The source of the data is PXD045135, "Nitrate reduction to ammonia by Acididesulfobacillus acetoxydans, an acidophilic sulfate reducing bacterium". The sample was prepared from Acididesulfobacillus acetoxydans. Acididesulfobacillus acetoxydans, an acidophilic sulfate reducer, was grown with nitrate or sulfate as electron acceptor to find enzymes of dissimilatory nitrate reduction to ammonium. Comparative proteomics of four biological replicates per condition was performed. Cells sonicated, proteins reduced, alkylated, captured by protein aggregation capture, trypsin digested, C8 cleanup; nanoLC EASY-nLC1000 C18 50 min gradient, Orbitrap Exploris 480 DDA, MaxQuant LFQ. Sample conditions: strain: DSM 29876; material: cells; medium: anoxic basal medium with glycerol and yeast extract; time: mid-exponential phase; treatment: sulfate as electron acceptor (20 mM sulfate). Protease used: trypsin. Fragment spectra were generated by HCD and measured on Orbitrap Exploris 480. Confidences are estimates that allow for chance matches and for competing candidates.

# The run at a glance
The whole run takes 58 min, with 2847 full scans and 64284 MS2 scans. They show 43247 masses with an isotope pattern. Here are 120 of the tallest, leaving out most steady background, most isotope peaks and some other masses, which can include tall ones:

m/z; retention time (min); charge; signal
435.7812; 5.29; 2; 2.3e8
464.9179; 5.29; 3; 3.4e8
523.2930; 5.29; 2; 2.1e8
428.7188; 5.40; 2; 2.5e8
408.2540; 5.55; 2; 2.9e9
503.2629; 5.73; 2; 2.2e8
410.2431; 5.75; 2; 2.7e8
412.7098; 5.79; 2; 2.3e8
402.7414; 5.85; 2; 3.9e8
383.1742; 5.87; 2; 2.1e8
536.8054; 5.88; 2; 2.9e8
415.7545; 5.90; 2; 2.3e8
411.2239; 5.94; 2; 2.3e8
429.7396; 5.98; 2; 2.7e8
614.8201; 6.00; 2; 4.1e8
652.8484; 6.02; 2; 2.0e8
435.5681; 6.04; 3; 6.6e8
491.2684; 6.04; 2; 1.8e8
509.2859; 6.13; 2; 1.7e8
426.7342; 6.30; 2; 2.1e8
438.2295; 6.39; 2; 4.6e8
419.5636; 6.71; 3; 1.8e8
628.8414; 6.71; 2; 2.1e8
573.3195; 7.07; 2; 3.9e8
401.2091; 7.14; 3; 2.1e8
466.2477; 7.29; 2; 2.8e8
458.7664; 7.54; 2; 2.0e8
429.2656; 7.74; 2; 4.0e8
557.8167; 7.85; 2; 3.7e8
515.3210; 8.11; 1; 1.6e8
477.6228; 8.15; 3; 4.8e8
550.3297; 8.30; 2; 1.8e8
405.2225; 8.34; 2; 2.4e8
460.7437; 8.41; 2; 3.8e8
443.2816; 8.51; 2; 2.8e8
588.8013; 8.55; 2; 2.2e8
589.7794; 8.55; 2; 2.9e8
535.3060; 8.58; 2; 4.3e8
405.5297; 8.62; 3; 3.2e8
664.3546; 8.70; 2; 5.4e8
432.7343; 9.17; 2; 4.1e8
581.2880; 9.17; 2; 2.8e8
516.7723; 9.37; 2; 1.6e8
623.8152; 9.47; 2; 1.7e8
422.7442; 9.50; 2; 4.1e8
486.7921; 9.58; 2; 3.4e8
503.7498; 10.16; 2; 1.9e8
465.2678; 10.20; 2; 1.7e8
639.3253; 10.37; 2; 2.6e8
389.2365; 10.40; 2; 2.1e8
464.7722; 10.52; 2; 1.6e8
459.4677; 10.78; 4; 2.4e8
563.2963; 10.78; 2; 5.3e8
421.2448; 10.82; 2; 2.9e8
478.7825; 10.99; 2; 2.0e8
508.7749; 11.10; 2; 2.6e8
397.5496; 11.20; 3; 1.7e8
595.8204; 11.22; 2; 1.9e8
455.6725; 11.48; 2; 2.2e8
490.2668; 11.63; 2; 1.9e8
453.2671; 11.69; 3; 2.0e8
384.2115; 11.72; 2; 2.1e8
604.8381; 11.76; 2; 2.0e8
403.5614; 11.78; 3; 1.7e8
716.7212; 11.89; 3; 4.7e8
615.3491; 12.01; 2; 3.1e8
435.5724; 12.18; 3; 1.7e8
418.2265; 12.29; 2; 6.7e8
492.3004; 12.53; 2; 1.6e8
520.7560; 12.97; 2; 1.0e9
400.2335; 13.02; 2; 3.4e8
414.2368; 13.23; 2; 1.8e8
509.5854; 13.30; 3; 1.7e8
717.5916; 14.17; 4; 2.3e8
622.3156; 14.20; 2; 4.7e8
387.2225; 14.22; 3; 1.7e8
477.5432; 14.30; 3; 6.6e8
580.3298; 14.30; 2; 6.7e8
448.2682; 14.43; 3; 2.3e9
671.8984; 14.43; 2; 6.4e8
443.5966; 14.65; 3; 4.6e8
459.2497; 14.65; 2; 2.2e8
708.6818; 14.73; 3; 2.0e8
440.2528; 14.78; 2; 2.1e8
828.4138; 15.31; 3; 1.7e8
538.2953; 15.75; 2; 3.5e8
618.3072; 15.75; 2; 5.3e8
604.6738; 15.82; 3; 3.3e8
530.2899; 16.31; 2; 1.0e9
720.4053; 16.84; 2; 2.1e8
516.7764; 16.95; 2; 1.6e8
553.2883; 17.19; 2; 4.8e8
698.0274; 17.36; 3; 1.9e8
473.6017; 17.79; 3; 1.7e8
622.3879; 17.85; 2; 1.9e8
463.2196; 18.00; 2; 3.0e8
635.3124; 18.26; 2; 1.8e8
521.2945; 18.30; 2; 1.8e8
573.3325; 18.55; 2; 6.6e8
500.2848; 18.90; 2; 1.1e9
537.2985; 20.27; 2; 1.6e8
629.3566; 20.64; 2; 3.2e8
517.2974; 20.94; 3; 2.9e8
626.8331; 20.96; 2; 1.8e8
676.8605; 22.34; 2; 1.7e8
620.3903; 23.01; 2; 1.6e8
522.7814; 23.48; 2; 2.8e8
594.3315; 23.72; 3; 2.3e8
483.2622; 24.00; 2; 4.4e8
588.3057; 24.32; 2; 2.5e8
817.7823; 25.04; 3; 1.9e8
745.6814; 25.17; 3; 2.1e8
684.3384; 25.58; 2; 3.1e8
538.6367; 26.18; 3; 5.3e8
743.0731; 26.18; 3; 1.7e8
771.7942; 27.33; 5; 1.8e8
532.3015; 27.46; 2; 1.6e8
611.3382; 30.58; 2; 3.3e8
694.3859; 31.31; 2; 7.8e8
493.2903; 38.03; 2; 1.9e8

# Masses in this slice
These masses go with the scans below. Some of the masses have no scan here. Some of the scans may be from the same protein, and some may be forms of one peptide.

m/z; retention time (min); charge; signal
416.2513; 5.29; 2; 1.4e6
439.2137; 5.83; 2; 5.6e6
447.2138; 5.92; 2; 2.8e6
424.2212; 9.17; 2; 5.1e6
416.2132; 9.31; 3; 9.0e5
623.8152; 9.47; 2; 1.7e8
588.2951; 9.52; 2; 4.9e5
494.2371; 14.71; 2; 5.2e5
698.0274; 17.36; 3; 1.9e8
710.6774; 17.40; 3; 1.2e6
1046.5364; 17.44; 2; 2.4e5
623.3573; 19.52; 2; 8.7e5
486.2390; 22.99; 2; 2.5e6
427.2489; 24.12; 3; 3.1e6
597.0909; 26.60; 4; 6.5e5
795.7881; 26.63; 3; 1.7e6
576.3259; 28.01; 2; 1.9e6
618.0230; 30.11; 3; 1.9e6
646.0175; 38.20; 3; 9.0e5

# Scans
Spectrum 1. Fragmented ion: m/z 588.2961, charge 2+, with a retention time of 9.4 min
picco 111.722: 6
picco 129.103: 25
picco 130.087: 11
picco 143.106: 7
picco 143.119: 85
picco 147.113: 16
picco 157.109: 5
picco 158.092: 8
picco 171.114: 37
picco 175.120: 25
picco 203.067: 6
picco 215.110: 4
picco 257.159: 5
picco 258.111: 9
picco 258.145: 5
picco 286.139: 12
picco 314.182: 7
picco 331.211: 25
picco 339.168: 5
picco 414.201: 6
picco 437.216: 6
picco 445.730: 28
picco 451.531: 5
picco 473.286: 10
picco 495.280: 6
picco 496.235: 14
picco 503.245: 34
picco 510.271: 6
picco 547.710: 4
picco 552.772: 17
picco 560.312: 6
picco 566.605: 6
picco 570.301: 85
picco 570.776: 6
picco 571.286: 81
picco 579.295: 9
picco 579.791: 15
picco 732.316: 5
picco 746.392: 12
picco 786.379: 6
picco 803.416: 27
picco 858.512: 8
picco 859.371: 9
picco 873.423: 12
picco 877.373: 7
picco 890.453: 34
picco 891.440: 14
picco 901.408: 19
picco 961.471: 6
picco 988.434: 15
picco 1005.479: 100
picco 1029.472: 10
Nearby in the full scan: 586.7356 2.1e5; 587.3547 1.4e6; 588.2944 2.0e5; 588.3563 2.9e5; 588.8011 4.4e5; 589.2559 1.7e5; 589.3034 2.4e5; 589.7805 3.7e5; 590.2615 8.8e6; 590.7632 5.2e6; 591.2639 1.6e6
What it could be: {"AVDSGWREQK": "99%"}
Source protein: Electron transfer flavoprotein subunit alpha (DEACI_0460, A0A8S0WVS4)
Fragment matches: 129.103 y1-H2O, 130.087 y1-NH3, 143.119 a2, 147.113 y1, 171.114 b2, 203.067 DS internal, 257.159 y2-H2O, 258.111 EQ internal, 258.145 a3, 286.139 b3, 437.216 y7-NH3(2+), 445.730 y7(2+), 503.245 y8(2+), 552.772 y9(2+), 560.312 y4, 579.295 p-H2O(2+), 579.791 p-NH3(2+), 746.392 y5, 786.379 y6-NH3, 803.416 y6, 873.423 y7-NH3, 890.453 y7, 901.408 b8, 988.434 y8-NH3, 1005.479 y8, 1029.472 b9

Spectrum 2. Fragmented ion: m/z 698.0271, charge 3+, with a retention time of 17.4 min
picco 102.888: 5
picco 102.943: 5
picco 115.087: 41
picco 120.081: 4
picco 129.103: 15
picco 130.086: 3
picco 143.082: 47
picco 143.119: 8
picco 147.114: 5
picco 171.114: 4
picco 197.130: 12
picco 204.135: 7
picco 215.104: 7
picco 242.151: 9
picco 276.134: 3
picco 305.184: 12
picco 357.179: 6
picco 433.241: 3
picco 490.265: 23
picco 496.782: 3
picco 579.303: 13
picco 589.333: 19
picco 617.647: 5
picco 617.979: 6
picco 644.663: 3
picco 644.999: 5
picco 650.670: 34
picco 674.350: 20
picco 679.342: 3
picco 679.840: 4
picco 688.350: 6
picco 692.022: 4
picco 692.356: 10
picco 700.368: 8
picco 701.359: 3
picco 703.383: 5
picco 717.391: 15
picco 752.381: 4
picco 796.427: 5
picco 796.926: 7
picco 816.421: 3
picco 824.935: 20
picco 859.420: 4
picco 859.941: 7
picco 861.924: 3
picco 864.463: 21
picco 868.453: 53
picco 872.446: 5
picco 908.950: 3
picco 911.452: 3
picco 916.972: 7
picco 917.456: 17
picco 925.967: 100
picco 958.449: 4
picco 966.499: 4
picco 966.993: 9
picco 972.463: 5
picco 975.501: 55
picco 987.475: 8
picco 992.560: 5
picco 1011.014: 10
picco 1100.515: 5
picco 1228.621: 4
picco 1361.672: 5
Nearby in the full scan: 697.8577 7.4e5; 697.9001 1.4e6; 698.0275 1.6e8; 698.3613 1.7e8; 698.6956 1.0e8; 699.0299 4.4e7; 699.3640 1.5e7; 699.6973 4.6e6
What it could be: {"AAVDSGWREQKFQVGQTGK": "99%"}
Source protein: Electron transfer flavoprotein subunit alpha (DEACI_0460, A0A8S0WVS4)
Fragment matches: 115.087 a2, 120.081 immonium F, 129.103 y1-H2O, 130.086 y1-NH3, 143.082 b2, 143.119 AV-CO internal, 147.114 y1, 171.114 AV internal, 204.135 y2, 215.104 VD internal, 242.151 b3, 276.134 FQ internal, 305.184 y3, 357.179 b4, 433.241 y4, 490.265 y5, 496.782 y9(2+), 589.333 y6, 617.647 y16(3+), 617.979 y16(3+) 13C, 650.670 y17(3+), 674.350 y18(3+), 679.342 b12-H2O(2+), 679.840 b12-H2O(2+) 13C, 688.350 b12(2+), 692.022 p-H2O(3+), 692.356 p-NH3(3+), 700.368 y7-NH3, 703.383 y12(2+), 717.391 y7, 752.381 b13(2+), 796.427 y13(2+), 796.926 y13(2+) 13C, 816.421 y14-NH3(2+), 824.935 y14(2+), 859.941 y15-NH3(2+), 864.463 y8, 868.453 y15(2+), 917.456 y16-NH3(2+), 925.967 y16(2+), 966.499 y17-H2O(2+), 966.993 y17-NH3(2+), 972.463 b9, 975.501 y17(2+), 992.560 y9, 1011.014 y18(2+), 1100.515 b10, 1228.621 b11

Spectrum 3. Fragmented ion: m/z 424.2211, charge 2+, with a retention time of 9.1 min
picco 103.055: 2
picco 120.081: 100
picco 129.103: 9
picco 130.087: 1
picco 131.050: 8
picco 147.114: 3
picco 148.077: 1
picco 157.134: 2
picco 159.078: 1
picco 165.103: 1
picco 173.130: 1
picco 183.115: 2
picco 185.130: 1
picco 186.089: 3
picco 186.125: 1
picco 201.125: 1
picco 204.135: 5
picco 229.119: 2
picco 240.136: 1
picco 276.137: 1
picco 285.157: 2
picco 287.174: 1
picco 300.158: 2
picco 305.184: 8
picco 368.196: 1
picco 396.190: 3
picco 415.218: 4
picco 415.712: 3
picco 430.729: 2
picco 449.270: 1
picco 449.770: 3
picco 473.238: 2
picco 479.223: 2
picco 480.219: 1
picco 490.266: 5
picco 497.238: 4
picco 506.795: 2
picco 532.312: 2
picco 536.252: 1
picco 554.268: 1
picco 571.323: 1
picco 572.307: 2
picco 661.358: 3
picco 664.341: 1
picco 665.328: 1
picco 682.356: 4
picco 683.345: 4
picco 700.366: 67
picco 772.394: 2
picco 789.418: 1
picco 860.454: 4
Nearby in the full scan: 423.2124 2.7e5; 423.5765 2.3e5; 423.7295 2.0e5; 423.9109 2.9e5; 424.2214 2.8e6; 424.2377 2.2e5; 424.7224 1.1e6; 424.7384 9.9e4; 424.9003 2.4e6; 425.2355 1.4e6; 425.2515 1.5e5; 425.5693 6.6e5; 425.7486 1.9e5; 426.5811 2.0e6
Relative to scan 2, this peptide measures about 1244.63 Da lighter. Recurring here: that scan's y1, y2, y3 and y5.
What it could be: {"FQ[-17.0265]VGQTGK": "60%", "FQVGQ[-17.0265]TGK": "10%", "another sequence or form": "30%"}
Too few site-determining ions to place the modification firmly.
Source protein: Electron transfer flavoprotein subunit alpha (DEACI_0460, A0A8S0WVS4), if the peptide is right
Fragment matches for the leading candidate: 120.081 immonium F, 129.103 y1-H2O, 130.087 y1-NH3, 147.114 y1, 159.078 TG internal, 186.089 GQ internal, 186.125 y2-H2O, 204.135 y2, 285.157 VGQ internal, 287.174 y3-H2O, 305.184 y3, 396.190 Q[-17.0265]VGQ internal, 415.218 p-H2O(2+), 415.712 p-NH3(2+), 473.238 y5-NH3, 490.266 y5, 571.323 y6-H2O, 572.307 y6-NH3, 682.356 y7-H2O, 683.345 y7-NH3, 700.366 y7

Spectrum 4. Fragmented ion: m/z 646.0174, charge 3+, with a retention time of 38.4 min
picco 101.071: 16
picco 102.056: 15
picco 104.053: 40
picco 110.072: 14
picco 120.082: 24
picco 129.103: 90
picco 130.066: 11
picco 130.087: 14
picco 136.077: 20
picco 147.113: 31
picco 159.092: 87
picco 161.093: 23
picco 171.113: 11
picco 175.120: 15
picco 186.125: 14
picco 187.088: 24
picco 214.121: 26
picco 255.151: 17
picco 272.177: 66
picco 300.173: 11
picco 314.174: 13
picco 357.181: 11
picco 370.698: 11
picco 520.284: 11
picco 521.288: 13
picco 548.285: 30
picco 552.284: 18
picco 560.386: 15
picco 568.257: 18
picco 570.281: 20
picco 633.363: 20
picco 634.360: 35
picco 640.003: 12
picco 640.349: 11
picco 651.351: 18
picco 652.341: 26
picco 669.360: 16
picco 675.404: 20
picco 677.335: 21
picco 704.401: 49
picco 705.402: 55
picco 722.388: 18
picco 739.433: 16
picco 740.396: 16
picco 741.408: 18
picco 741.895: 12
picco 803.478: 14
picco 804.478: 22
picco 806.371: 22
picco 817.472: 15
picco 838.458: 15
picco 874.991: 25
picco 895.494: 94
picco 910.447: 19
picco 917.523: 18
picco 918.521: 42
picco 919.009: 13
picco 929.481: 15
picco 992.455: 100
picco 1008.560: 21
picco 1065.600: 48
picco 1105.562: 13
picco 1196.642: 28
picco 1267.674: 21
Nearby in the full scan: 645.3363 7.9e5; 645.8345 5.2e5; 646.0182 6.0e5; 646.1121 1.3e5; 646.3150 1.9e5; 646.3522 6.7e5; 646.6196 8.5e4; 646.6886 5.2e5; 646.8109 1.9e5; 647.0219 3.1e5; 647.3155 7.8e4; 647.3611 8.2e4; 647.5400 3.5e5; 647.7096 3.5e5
What it could be: {"QDLVNVAMGLGYDTLKAK": "99%"}
Source protein: Periplasmic glycine betaine/choline-binding (Lipo)protein of an ABC-type transport system (Osmoprotectant binding protein) (DEACI_1148, A0A8S0Y2B3)
Fragment matches: 101.071 a1, 104.053 immonium M, 129.103 y1-H2O, 130.087 y1-NH3, 136.077 immonium Y, 147.113 y1, 272.177 y5-NH3(2+), 357.181 b3, 552.284 b5-H2O, 560.386 y5, 640.003 p-H2O(3+), 651.351 b6-H2O, 652.341 b6-NH3, 669.360 b6, 675.404 y6, 722.388 b7-H2O, 740.396 b7, 838.458 y7, 895.494 y8, 910.447 b9-H2O, 1065.600 y10, 1196.642 y11, 1267.674 y12
Apparently also in the isolation window: EGWNVALEMLK [z=2] - 520.284 y4, 633.363 y5, 704.401 y6, 803.478 y7, 917.523 y8

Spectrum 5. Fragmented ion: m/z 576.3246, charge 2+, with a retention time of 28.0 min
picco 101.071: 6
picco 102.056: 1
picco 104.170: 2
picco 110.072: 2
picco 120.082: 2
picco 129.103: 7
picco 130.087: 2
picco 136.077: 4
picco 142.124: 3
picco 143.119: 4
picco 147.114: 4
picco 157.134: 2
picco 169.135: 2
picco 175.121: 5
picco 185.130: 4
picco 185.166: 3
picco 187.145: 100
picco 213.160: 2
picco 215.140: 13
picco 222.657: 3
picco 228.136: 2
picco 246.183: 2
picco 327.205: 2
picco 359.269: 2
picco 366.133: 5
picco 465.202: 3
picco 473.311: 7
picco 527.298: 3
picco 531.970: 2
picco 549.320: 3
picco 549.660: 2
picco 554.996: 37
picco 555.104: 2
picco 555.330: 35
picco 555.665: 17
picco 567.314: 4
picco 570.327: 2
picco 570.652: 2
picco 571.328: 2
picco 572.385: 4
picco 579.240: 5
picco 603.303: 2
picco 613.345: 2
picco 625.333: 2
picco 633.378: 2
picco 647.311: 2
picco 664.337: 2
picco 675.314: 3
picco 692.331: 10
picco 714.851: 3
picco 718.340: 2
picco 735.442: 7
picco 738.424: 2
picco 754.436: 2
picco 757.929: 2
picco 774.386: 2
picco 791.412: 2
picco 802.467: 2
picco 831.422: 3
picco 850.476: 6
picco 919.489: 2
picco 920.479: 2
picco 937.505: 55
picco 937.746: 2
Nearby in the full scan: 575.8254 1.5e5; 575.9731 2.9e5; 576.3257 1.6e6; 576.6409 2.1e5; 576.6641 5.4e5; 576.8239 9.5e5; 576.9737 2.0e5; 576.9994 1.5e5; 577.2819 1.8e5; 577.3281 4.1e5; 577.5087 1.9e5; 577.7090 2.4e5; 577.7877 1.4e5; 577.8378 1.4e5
What it could be: {"TISDYVNLVK": "99%"}
Source protein: Periplasmic glycine betaine/choline-binding (Lipo)protein of an ABC-type transport system (Osmoprotectant binding protein) (DEACI_1148, A0A8S0Y2B3)
Fragment matches: 129.103 y1-H2O, 130.087 y1-NH3, 136.077 immonium Y, 147.114 y1, 185.166 LV-CO internal, 187.145 a2, 213.160 LV internal, 215.140 b2, 228.136 NL internal, 246.183 y2, 327.205 VNL internal, 359.269 y3, 366.133 SDY internal, 465.202 SDYV internal, 473.311 y4, 567.314 p-H2O(2+), 572.385 y5, 735.442 y6, 850.476 y7, 919.489 y8-H2O, 920.479 y8-NH3, 937.505 y8

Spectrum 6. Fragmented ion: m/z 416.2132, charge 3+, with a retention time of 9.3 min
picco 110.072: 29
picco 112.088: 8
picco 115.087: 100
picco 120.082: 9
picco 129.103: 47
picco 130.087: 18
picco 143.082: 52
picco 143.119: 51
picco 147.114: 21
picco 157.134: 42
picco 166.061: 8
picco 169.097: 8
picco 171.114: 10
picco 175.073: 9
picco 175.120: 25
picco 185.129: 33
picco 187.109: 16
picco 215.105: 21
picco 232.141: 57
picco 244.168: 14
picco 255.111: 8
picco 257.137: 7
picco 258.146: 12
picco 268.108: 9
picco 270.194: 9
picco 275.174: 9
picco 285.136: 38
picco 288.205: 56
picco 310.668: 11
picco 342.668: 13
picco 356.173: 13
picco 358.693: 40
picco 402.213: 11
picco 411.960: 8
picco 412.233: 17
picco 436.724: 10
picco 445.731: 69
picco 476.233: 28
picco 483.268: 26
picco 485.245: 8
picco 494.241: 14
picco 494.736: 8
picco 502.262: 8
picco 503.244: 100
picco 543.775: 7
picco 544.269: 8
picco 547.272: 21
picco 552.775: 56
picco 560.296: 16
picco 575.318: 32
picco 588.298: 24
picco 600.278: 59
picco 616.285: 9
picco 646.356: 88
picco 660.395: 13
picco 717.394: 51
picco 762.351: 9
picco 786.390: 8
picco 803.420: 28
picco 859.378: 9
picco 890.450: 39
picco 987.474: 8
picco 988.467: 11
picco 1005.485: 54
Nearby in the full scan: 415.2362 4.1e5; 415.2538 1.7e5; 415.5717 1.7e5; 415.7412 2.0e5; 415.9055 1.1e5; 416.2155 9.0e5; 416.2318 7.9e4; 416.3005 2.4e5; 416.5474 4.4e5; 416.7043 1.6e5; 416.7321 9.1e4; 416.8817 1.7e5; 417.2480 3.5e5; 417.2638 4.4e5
Relative to scan 1, the neutral mass is about 71.04 Da heavier. The peaks in common include that scan's y1, y6, y7, y7(2+), y8, y8(2+) and y9(2+).
What it could be: {"AAVDSGWREQK": "99%"}
Source protein: Electron transfer flavoprotein subunit alpha (DEACI_0460, A0A8S0WVS4)
Fragment matches: 112.088 immonium R-NH3, 115.087 a2, 129.103 y1-H2O, 130.087 y1-NH3, 143.082 b2, 143.119 AV-CO internal, 147.114 y1, 171.114 AV internal, 187.109 VD-CO internal, 215.105 VD internal, 258.146 y2-NH3, 275.174 y2, 402.213 y6(2+), 436.724 y7-H2O(2+), 445.731 y7(2+), 494.241 y8-H2O(2+), 494.736 y8-NH3(2+), 503.244 y8(2+), 543.775 y9-H2O(2+), 544.269 y9-NH3(2+), 552.775 y9(2+), 588.298 y10(2+), 786.390 y6-NH3, 803.420 y6, 890.450 y7, 987.474 y8-H2O, 1005.485 y8

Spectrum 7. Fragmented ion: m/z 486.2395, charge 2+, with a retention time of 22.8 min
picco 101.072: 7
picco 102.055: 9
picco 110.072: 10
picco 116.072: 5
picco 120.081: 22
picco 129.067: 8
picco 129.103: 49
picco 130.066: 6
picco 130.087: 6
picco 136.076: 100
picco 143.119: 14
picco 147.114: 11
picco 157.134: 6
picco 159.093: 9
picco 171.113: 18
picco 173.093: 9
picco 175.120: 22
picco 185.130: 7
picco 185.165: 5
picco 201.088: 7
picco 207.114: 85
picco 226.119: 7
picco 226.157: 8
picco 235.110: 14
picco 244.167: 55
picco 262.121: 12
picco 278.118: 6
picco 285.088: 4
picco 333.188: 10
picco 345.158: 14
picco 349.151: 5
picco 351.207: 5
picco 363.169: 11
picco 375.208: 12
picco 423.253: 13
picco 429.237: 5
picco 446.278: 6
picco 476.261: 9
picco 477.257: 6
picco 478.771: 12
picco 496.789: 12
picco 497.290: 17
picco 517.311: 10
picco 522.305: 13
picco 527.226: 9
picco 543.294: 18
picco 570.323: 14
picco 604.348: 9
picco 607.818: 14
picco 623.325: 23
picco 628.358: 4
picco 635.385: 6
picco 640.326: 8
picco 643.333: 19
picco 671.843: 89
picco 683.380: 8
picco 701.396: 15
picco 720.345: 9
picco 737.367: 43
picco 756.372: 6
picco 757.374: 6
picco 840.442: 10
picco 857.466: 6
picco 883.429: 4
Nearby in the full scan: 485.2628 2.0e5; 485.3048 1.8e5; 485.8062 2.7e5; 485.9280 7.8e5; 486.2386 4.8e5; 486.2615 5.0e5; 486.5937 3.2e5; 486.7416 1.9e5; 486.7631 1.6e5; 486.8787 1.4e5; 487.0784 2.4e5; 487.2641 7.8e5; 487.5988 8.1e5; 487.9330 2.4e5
What it could be: {"AYNFTMPK": "99%"}
Source protein: Periplasmic glycine betaine/choline-binding (Lipo)protein of an ABC-type transport system (Osmoprotectant binding protein) (DEACI_1148, A0A8S0Y2B3)
Fragment matches: 120.081 immonium F, 129.103 y1-H2O, 130.087 y1-NH3, 136.076 immonium Y, 147.114 y1, 207.114 a2, 226.157 y2-H2O, 235.110 b2, 244.167 y2, 345.158 NFT-H2O internal, 349.151 b3, 363.169 NFT internal, 375.208 y3, 476.261 y4, 623.325 y5, 720.345 y6-NH3, 737.367 y6

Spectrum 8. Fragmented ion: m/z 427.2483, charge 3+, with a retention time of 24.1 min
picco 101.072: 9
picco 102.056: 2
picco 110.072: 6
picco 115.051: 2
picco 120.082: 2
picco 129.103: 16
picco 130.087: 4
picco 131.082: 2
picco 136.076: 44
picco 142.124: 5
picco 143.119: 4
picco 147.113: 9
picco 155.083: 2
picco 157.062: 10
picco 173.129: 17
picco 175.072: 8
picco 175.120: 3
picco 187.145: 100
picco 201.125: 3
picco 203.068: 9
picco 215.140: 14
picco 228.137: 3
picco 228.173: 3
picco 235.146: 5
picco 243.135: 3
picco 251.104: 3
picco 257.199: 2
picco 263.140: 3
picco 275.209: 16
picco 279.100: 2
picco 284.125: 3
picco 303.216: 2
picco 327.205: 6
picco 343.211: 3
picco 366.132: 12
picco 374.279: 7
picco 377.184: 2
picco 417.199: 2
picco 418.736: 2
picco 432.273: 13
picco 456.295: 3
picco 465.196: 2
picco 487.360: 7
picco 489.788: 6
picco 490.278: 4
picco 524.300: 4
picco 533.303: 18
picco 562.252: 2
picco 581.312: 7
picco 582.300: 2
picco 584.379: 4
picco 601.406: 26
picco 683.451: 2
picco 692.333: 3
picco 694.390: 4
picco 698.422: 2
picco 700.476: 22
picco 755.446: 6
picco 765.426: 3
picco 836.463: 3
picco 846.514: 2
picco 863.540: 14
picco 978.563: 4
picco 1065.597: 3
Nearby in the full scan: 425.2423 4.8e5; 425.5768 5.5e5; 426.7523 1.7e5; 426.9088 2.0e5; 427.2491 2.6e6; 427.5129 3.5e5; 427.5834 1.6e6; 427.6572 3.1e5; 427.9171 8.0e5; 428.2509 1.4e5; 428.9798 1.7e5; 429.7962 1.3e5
Relative to scan 5, this peptide measures about 128.09 Da heavier. Shared peaks include that scan's b2 and y1. Shifted by that mass: that scan's y2 to 374.279 (y3 here), y3 to 487.360 (y4 here), y4 to 601.406 (y5 here), y5 to 700.476 (y6 here), y6 to 863.540 (y7 here).
What it could be: {"TISDYVNLVKK": "99%"}
Source protein: Periplasmic glycine betaine/choline-binding (Lipo)protein of an ABC-type transport system (Osmoprotectant binding protein) (DEACI_1148, A0A8S0Y2B3)
Fragment matches: 129.103 y1-H2O, 130.087 y1-NH3, 136.076 immonium Y, 147.113 y1, 173.129 IS-CO internal, 175.072 SD-CO internal, 187.145 a2, 201.125 IS internal, 203.068 SD internal, 215.140 b2, 228.137 NL internal, 228.173 VK internal, 235.146 YV-CO internal, 251.104 DY-CO internal, 257.199 y2-H2O, 263.140 YV internal, 275.209 y2, 279.100 DY internal, 327.205 VNL internal, 366.132 SDY internal, 374.279 y3, 377.184 YVN internal, 417.199 b4, 432.273 y7(2+), 487.360 y4, 489.788 y8(2+), 524.300 y9-H2O(2+), 533.303 y9(2+), 562.252 b5-H2O, 584.379 y5-NH3, 601.406 y5, 683.451 y6-NH3, 700.476 y6, 846.514 y7-NH3, 863.540 y7, 978.563 y8, 1065.597 y9

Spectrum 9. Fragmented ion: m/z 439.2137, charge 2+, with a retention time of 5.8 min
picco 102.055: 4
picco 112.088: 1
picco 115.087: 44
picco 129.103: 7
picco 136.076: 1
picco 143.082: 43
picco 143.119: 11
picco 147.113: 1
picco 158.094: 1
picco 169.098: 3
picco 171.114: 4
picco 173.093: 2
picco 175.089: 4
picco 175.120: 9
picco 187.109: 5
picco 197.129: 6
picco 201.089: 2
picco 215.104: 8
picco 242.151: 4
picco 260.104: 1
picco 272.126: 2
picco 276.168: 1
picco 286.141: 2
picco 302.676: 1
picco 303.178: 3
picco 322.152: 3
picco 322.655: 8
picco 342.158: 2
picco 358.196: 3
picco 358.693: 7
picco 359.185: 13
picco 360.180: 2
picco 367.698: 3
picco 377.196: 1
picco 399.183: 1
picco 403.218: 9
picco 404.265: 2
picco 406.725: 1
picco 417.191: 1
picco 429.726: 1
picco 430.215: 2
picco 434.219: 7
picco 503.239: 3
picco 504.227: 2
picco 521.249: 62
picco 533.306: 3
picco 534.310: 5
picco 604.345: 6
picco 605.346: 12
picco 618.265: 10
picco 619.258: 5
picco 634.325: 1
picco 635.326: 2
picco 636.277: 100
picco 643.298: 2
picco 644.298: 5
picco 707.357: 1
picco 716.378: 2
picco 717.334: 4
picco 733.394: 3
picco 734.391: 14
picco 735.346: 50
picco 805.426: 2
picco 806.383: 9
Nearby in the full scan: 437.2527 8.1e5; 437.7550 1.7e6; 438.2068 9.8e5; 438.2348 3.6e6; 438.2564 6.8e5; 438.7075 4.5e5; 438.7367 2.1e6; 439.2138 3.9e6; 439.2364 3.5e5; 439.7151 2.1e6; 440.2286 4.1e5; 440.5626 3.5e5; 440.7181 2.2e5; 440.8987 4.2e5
Compared with scan 6, this peptide measures about 369.20 Da lighter. Shared peaks include scan 6's b2. Moved by the same mass: that scan's y6 to 434.219 (y3 here), y7 to 521.249 (y4 here), y8 to 636.277 (y5 here).
What it could be: {"AAVDSGW[+15.9949]R": "90%"}
Source protein: Electron transfer flavoprotein subunit alpha (DEACI_0460, A0A8S0WVS4)
Fragment matches: 112.088 immonium R-NH3, 115.087 a2, 143.082 b2, 143.119 AV-CO internal, 158.094 y1-NH3, 171.114 AV internal, 175.120 y1, 187.109 VD-CO internal, 215.104 VD internal, 242.151 b3, 260.104 GW[+15.9949] internal, 286.141 AVD internal, 359.185 y2-H2O, 377.196 y2, 417.191 y3-NH3, 434.219 y3, 503.239 y4-H2O, 504.227 y4-NH3, 521.249 y4, 618.265 y5-H2O, 636.277 y5, 717.334 y6-H2O, 735.346 y6, 806.383 y7

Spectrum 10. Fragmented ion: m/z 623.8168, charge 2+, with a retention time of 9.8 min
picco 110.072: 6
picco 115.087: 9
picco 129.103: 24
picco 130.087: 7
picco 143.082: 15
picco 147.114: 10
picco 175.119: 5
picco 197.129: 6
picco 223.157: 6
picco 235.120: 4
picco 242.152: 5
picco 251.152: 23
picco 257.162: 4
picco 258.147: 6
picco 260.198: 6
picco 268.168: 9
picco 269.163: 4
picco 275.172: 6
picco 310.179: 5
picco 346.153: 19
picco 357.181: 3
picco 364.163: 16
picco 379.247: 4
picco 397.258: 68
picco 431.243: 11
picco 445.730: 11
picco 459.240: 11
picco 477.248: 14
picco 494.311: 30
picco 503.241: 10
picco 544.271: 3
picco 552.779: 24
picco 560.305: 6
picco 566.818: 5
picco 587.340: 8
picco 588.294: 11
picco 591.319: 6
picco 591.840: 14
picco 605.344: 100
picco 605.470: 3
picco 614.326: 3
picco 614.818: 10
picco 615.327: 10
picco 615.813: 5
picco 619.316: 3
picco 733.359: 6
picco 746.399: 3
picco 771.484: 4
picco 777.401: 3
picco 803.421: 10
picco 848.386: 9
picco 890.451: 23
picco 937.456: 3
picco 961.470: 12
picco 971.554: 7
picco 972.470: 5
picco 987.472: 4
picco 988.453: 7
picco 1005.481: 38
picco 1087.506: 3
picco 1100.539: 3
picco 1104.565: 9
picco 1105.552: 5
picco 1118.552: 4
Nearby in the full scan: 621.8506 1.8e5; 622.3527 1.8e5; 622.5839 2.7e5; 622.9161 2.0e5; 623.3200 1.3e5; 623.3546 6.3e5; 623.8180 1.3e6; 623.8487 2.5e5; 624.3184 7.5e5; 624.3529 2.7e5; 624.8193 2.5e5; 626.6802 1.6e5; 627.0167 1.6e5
The same neutral mass as scan 6, in a different charge state and at about the same time. The peaks in common include that scan's y2, y6, y7, y7(2+), y8, y8(2+), y9(2+) and y10(2+).
What it could be: {"AAVDSGWREQK": "99%"}
Source protein: Electron transfer flavoprotein subunit alpha (DEACI_0460, A0A8S0WVS4)
Fragment matches: 115.087 a2, 129.103 y1-H2O, 130.087 y1-NH3, 143.082 b2, 147.114 y1, 242.152 b3, 257.162 y2-H2O, 258.147 y2-NH3, 275.172 y2, 357.181 b4, 445.730 y7(2+), 503.241 y8(2+), 544.271 y9-NH3(2+), 552.779 y9(2+), 588.294 y10(2+), 614.818 p-H2O(2+), 746.399 y5, 803.421 y6, 890.451 y7, 972.470 b9, 987.472 y8-H2O, 988.453 y8-NH3, 1005.481 y8

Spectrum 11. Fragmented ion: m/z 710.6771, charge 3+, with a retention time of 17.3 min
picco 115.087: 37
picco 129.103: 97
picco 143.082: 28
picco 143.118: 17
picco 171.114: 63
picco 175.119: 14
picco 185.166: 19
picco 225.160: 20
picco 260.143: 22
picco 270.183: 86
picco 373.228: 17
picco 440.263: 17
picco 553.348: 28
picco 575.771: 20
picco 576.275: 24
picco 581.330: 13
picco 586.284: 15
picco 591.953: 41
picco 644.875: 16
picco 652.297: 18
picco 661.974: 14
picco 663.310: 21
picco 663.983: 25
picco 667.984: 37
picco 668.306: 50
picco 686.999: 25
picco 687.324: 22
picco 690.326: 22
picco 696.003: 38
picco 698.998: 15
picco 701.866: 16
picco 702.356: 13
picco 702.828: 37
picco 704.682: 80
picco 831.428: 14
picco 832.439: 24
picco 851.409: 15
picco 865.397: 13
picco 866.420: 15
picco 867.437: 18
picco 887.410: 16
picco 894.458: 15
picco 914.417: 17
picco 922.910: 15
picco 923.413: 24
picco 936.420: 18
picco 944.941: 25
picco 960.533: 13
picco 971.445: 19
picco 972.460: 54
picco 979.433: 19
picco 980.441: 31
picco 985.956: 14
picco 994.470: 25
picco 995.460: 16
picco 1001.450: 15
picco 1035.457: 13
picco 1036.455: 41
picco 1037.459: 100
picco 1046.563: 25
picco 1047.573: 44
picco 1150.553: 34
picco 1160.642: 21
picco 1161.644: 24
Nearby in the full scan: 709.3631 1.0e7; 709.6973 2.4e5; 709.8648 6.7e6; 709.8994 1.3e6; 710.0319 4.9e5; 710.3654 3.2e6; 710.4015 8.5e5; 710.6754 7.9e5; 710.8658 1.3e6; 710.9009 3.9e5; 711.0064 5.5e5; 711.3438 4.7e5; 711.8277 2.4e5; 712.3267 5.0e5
What it could be: not identified

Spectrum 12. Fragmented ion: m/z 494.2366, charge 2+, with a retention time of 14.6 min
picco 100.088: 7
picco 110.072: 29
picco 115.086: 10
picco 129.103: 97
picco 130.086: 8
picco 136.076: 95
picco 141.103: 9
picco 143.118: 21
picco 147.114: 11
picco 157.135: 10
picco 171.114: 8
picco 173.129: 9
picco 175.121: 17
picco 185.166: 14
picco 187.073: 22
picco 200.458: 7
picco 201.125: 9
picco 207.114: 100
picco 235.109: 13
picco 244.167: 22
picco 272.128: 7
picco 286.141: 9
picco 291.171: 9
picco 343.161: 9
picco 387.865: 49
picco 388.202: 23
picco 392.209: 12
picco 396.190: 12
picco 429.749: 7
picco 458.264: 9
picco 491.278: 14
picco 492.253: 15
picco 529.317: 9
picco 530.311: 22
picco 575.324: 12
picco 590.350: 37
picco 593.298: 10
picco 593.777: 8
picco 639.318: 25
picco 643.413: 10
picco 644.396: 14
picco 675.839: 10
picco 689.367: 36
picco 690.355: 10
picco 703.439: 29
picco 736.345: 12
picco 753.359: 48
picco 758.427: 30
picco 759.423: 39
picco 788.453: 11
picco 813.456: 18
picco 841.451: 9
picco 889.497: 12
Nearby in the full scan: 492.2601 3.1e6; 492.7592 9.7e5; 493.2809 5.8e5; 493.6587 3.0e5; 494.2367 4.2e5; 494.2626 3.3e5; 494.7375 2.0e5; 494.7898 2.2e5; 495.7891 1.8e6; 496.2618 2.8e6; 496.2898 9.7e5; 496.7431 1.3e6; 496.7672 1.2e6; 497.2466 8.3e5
Relative to scan 7, the neutral mass is about 15.99 Da heavier. Recurring here: that scan's b2, y1 and y2. Moved by the same mass: scan 7's y4 to 492.253, y5 to 639.318, y6 to 753.359.
What it could be: {"AYNFTM[+15.9949]PK": "99%"}
Source protein: Periplasmic glycine betaine/choline-binding (Lipo)protein of an ABC-type transport system (Osmoprotectant binding protein) (DEACI_1148, A0A8S0Y2B3)
Fragment matches: 129.103 y1-H2O, 130.086 y1-NH3, 136.076 immonium Y, 147.114 y1, 207.114 a2, 235.109 b2, 244.167 y2, 492.253 y4, 575.324 y5-CH4SO, 639.318 y5, 689.367 y6-CH4SO, 736.345 y6-NH3, 753.359 y6

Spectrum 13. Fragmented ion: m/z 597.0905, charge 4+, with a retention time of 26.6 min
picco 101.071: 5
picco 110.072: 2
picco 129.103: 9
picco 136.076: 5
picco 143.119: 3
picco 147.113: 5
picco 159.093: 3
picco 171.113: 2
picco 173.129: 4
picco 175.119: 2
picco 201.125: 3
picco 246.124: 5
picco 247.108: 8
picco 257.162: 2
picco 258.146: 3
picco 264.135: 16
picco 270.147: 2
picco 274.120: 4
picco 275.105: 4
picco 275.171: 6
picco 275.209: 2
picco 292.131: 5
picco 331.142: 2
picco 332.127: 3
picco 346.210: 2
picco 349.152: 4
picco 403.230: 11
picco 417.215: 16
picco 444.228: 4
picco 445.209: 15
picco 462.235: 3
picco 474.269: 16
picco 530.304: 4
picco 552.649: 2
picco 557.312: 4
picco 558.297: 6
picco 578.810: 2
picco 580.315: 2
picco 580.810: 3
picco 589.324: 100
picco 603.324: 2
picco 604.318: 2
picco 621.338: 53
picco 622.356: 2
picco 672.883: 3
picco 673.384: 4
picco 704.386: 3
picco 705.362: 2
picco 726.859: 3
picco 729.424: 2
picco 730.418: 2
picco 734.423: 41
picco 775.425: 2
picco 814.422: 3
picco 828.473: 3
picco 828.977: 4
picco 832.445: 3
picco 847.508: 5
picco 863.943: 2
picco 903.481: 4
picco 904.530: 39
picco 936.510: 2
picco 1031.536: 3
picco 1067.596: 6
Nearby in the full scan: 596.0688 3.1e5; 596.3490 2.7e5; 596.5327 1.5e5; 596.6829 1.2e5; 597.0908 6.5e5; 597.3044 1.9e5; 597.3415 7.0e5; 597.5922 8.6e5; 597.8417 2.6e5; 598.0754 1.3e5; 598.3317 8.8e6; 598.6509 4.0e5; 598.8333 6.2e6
What it could be: {"LSSLLDTPTITGLNKQVDVDKK": "90%"}
Source protein: Periplasmic glycine betaine/choline-binding (Lipo)protein of an ABC-type transport system (Osmoprotectant binding protein) (DEACI_1148, A0A8S0Y2B3)
Fragment matches: 101.071 immonium Q, 129.103 y1-H2O, 147.113 y1, 173.129 a2, 201.125 b2, 270.147 b3-H2O, 275.209 y2, 552.649 y15(3+), 622.356 y11(2+), 672.883 y12(2+), 673.384 y12(2+) 13C, 729.424 y13(2+), 814.422 y7-NH3, 828.473 y15(2+), 828.977 y15(2+) 13C, 936.510 y17(2+)

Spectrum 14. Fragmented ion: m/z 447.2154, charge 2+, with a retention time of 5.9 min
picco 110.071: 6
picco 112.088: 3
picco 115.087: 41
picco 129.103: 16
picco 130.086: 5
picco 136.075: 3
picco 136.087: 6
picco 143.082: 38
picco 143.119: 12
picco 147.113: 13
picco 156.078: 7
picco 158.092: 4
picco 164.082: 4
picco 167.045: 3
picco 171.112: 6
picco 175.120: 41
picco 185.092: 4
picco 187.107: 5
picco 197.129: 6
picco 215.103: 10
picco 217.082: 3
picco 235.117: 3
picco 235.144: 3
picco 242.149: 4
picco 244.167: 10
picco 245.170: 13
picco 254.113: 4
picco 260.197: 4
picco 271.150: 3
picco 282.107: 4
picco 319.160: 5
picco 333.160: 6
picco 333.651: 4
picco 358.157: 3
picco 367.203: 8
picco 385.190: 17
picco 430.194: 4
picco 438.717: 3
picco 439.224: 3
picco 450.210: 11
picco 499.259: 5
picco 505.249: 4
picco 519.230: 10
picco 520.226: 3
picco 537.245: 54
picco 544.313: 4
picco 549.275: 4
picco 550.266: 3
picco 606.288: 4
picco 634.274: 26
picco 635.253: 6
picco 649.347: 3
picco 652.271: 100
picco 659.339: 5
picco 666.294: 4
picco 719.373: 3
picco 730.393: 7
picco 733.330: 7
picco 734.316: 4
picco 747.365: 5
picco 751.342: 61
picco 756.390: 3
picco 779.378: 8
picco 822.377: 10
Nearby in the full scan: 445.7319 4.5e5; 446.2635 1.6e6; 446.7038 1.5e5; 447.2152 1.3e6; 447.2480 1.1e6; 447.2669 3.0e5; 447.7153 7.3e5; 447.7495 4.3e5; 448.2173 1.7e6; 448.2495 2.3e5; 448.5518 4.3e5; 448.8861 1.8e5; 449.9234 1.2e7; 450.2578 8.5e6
Relative to scan 9, the neutral mass is about 16.00 Da heavier. Shared peaks include that scan's b2, b3 and y1. Shifted by that mass: scan 9's y4 to 537.245, y5 to 652.271, y6 to 751.342, y7 to 822.377.
What it could be: {"AAVDSGW[+31.9898]R": "90%"}
Source protein: Electron transfer flavoprotein subunit alpha (DEACI_0460, A0A8S0WVS4)
Fragment matches: 112.088 immonium R-NH3, 115.087 a2, 143.082 b2, 143.119 AV-CO internal, 158.092 y1-NH3, 171.112 AV internal, 175.120 y1, 187.107 VD-CO internal, 215.103 VD internal, 242.149 b3, 450.210 y3, 519.230 y4-H2O, 537.245 y4, 652.271 y5, 733.330 y6-H2O, 734.316 y6-NH3, 751.342 y6, 822.377 y7

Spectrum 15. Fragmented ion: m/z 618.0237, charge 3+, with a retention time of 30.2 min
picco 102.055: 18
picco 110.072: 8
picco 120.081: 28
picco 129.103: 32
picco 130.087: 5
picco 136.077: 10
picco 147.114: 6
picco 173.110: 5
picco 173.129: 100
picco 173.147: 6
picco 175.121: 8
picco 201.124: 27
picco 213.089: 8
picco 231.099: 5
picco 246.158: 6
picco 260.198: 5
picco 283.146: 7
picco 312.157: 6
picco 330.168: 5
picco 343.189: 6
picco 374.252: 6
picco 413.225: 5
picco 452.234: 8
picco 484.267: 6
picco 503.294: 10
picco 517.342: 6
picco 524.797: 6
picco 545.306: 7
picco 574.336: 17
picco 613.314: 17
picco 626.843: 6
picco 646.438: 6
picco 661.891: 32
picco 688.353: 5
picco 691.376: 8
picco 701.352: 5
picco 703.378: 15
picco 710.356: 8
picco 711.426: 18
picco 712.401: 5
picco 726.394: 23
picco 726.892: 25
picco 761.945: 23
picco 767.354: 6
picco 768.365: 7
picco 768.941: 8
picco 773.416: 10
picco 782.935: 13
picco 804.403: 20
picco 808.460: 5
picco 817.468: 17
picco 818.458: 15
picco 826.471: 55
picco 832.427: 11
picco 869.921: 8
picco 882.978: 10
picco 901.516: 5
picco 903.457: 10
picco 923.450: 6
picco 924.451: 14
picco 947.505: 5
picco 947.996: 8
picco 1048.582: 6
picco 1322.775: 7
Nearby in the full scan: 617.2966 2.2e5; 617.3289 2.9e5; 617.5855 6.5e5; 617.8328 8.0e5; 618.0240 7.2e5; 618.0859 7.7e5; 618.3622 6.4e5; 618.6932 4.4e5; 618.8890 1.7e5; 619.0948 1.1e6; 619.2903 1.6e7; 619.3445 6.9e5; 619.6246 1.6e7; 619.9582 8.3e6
What it could be: {"SIETVSSDFLKSKGLIK": "90%"}
Source protein: Periplasmic glycine betaine/choline-binding (Lipo)protein of an ABC-type transport system (Osmoprotectant binding protein) (DEACI_1148, A0A8S0Y2B3)
Fragment matches: 102.055 immonium E, 120.081 immonium F, 129.103 y1-H2O, 130.087 y1-NH3, 147.114 y1, 173.129 a2, 201.124 b2, 213.089 ET-H2O internal, 231.099 ET internal, 260.198 y2, 312.157 b3-H2O, 330.168 b3, 517.342 y9(2+), 661.891 y12(2+), 711.426 y13(2+), 761.945 y14(2+), 817.468 y15-H2O(2+), 826.471 y15(2+), 1322.775 y12
Apparently also in the isolation window: RANAAEIEQLRQAIAEEAEKAR [z=4] - 175.121 y1, 246.158 y2, 374.252 y3, 413.225 b4, 484.267 b5, 503.294 y4, 574.336 y5, 703.378 y6, 726.394 b7, 903.457 y8

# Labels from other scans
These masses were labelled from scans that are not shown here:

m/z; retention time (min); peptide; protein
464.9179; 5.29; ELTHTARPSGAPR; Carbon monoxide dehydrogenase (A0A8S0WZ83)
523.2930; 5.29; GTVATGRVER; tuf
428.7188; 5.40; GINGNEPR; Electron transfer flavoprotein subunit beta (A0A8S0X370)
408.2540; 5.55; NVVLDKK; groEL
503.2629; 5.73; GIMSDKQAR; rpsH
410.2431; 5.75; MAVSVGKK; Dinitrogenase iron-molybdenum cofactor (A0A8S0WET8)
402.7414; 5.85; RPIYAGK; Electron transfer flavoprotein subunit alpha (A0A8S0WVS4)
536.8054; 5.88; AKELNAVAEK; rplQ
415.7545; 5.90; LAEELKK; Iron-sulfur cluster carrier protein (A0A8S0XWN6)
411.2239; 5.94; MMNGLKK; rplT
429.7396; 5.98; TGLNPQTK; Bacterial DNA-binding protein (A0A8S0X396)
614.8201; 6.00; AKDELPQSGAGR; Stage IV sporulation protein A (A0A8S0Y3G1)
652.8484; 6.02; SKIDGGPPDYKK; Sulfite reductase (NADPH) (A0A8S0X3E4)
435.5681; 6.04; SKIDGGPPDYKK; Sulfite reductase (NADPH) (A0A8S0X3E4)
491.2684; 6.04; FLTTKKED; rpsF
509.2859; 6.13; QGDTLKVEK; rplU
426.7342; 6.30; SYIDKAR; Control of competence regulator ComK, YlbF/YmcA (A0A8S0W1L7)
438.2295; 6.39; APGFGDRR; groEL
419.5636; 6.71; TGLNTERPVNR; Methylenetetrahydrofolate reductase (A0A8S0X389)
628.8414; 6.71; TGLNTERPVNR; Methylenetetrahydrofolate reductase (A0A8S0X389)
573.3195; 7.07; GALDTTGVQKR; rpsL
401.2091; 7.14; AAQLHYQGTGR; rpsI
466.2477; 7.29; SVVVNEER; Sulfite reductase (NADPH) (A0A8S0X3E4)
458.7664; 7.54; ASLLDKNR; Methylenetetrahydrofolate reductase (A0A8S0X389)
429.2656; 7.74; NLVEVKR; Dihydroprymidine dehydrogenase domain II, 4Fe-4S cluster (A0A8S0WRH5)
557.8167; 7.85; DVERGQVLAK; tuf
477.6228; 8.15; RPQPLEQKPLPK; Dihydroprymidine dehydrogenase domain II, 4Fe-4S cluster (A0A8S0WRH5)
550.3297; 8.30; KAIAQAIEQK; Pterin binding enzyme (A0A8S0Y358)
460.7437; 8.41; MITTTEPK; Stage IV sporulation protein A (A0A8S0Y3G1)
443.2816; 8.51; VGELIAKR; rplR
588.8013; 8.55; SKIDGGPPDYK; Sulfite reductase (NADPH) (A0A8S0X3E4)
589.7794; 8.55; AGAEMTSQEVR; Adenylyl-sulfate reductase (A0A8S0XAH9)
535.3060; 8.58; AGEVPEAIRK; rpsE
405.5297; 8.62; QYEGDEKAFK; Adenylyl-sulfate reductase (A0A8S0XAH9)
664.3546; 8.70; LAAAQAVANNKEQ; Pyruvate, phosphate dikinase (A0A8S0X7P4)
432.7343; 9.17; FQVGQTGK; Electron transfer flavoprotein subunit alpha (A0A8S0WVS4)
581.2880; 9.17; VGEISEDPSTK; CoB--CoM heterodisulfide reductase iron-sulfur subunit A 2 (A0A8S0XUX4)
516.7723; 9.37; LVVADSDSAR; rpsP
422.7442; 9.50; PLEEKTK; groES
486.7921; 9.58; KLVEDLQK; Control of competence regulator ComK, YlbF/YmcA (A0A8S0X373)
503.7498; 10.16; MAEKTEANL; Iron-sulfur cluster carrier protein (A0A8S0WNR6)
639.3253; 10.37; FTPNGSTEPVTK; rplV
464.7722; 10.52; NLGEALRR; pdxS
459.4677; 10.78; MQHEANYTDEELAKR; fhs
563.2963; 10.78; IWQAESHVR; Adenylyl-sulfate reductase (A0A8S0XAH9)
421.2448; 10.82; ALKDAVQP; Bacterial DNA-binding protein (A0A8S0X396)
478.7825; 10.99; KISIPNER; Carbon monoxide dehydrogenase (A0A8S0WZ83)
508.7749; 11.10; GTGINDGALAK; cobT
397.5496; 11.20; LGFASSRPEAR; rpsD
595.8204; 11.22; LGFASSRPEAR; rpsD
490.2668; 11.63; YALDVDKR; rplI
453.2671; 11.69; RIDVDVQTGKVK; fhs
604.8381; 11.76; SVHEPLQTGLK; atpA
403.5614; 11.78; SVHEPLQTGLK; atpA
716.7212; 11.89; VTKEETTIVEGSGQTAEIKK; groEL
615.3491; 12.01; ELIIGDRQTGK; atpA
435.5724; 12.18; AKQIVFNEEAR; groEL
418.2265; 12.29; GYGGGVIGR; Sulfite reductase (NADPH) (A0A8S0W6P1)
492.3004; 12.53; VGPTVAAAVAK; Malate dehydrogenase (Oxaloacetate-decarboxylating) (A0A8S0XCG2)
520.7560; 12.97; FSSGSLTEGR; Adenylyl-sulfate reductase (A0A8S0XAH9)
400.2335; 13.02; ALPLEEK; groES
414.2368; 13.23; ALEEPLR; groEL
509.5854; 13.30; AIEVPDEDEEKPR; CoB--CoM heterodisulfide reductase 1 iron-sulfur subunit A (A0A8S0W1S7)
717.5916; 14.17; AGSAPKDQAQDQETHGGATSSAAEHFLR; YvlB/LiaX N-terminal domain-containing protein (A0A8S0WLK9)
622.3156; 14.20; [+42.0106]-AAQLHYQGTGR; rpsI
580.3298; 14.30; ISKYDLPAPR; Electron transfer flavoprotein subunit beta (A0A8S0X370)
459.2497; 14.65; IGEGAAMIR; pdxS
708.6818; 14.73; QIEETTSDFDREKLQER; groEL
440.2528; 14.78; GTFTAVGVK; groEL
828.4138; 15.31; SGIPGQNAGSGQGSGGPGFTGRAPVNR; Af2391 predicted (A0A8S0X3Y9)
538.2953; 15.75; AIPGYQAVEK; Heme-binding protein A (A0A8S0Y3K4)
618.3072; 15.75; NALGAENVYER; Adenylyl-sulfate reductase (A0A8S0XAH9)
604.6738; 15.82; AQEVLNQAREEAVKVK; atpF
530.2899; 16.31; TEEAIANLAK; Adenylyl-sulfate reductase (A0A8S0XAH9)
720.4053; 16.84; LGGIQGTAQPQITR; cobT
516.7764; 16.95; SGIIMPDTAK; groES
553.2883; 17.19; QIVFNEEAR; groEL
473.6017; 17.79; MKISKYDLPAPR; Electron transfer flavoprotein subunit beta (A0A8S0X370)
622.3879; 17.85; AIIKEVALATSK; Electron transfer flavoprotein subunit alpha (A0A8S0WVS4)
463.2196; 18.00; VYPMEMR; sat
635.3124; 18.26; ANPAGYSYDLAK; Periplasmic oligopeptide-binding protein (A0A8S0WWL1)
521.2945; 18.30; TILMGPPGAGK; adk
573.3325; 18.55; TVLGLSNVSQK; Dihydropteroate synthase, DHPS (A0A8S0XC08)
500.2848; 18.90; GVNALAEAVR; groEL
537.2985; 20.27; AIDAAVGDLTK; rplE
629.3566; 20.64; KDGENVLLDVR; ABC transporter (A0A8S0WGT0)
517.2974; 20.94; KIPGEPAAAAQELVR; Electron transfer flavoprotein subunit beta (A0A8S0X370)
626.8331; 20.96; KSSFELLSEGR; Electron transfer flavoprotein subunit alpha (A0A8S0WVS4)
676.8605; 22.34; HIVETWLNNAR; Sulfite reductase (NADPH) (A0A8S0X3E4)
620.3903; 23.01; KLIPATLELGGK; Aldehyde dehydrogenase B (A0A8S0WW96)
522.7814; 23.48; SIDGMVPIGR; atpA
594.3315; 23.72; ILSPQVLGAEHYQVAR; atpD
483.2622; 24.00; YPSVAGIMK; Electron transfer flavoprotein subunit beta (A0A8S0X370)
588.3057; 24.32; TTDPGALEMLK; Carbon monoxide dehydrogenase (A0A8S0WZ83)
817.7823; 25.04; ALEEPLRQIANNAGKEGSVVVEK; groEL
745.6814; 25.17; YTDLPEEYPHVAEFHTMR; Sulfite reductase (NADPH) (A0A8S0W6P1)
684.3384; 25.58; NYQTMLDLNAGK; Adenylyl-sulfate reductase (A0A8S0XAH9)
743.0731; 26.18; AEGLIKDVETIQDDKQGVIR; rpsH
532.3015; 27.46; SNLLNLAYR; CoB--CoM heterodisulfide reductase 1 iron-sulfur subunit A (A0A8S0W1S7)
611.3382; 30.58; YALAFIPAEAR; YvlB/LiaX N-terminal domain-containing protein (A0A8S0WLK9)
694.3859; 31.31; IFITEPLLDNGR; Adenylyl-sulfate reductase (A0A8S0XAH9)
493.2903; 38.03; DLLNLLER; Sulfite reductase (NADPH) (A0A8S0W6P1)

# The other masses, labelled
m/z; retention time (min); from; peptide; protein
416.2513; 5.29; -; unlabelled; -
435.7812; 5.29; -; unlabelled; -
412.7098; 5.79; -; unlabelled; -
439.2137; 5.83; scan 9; AAVDSGW[+15.9949]R; Electron transfer flavoprotein subunit alpha (A0A8S0WVS4)
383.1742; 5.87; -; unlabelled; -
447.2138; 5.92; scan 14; AAVDSGW[+31.9898]R; Electron transfer flavoprotein subunit alpha (A0A8S0WVS4)
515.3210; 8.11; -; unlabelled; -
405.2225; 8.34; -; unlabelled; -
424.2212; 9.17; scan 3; FQ[-17.0265]VGQTGK (uncertain); Electron transfer flavoprotein subunit alpha (A0A8S0WVS4), if the peptide is right
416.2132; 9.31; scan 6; AAVDSGWREQK; Electron transfer flavoprotein subunit alpha (A0A8S0WVS4)
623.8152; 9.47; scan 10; AAVDSGWREQK; Electron transfer flavoprotein subunit alpha (A0A8S0WVS4)
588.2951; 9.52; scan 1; AVDSGWREQK; Electron transfer flavoprotein subunit alpha (A0A8S0WVS4)
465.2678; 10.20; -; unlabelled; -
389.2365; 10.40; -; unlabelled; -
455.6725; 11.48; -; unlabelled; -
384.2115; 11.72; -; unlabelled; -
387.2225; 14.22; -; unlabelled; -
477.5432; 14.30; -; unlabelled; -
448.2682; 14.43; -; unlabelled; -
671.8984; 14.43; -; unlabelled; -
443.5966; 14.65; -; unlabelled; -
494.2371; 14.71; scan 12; AYNFTM[+15.9949]PK; Periplasmic glycine betaine/choline-binding (Lipo)protein of an ABC-type transport system (Osmoprotectant binding protein) (A0A8S0Y2B3)
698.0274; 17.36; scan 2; AAVDSGWREQKFQVGQTGK; Electron transfer flavoprotein subunit alpha (A0A8S0WVS4)
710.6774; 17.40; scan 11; unlabelled; -
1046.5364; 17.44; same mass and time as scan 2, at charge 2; AAVDSGWREQKFQVGQTGK; Electron transfer flavoprotein subunit alpha (A0A8S0WVS4)
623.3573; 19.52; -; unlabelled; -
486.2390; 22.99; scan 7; AYNFTMPK; Periplasmic glycine betaine/choline-binding (Lipo)protein of an ABC-type transport system (Osmoprotectant binding protein) (A0A8S0Y2B3)
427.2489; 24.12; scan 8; TISDYVNLVKK; Periplasmic glycine betaine/choline-binding (Lipo)protein of an ABC-type transport system (Osmoprotectant binding protein) (A0A8S0Y2B3)
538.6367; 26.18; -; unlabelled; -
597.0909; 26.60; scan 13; LSSLLDTPTITGLNKQVDVDKK; Periplasmic glycine betaine/choline-binding (Lipo)protein of an ABC-type transport system (Osmoprotectant binding protein) (A0A8S0Y2B3)
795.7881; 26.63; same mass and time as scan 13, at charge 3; LSSLLDTPTITGLNKQVDVDKK; Periplasmic glycine betaine/choline-binding (Lipo)protein of an ABC-type transport system (Osmoprotectant binding protein) (A0A8S0Y2B3)
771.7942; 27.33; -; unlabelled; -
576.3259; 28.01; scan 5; TISDYVNLVK; Periplasmic glycine betaine/choline-binding (Lipo)protein of an ABC-type transport system (Osmoprotectant binding protein) (A0A8S0Y2B3)
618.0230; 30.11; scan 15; SIETVSSDFLKSKGLIK; Periplasmic glycine betaine/choline-binding (Lipo)protein of an ABC-type transport system (Osmoprotectant binding protein) (A0A8S0Y2B3)
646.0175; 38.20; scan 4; QDLVNVAMGLGYDTLKAK; Periplasmic glycine betaine/choline-binding (Lipo)protein of an ABC-type transport system (Osmoprotectant binding protein) (A0A8S0Y2B3)

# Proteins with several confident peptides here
- Scans 1, 2, 6, 9, 10 and 14: 4 peptides of Electron transfer flavoprotein subunit alpha (DEACI_0460, A0A8S0WVS4). These scans cover residues 243-261 of its 329 residues. Scan 3 may belong here too.
- Scans 4, 5, 7, 8, 12, 13 and 15: 6 peptides of Periplasmic glycine betaine/choline-binding (Lipo)protein of an ABC-type transport system (Osmoprotectant binding protein) (DEACI_1148, A0A8S0Y2B3). These scans cover residues 166-176, 201-226 and 282-320 of its 320 residues.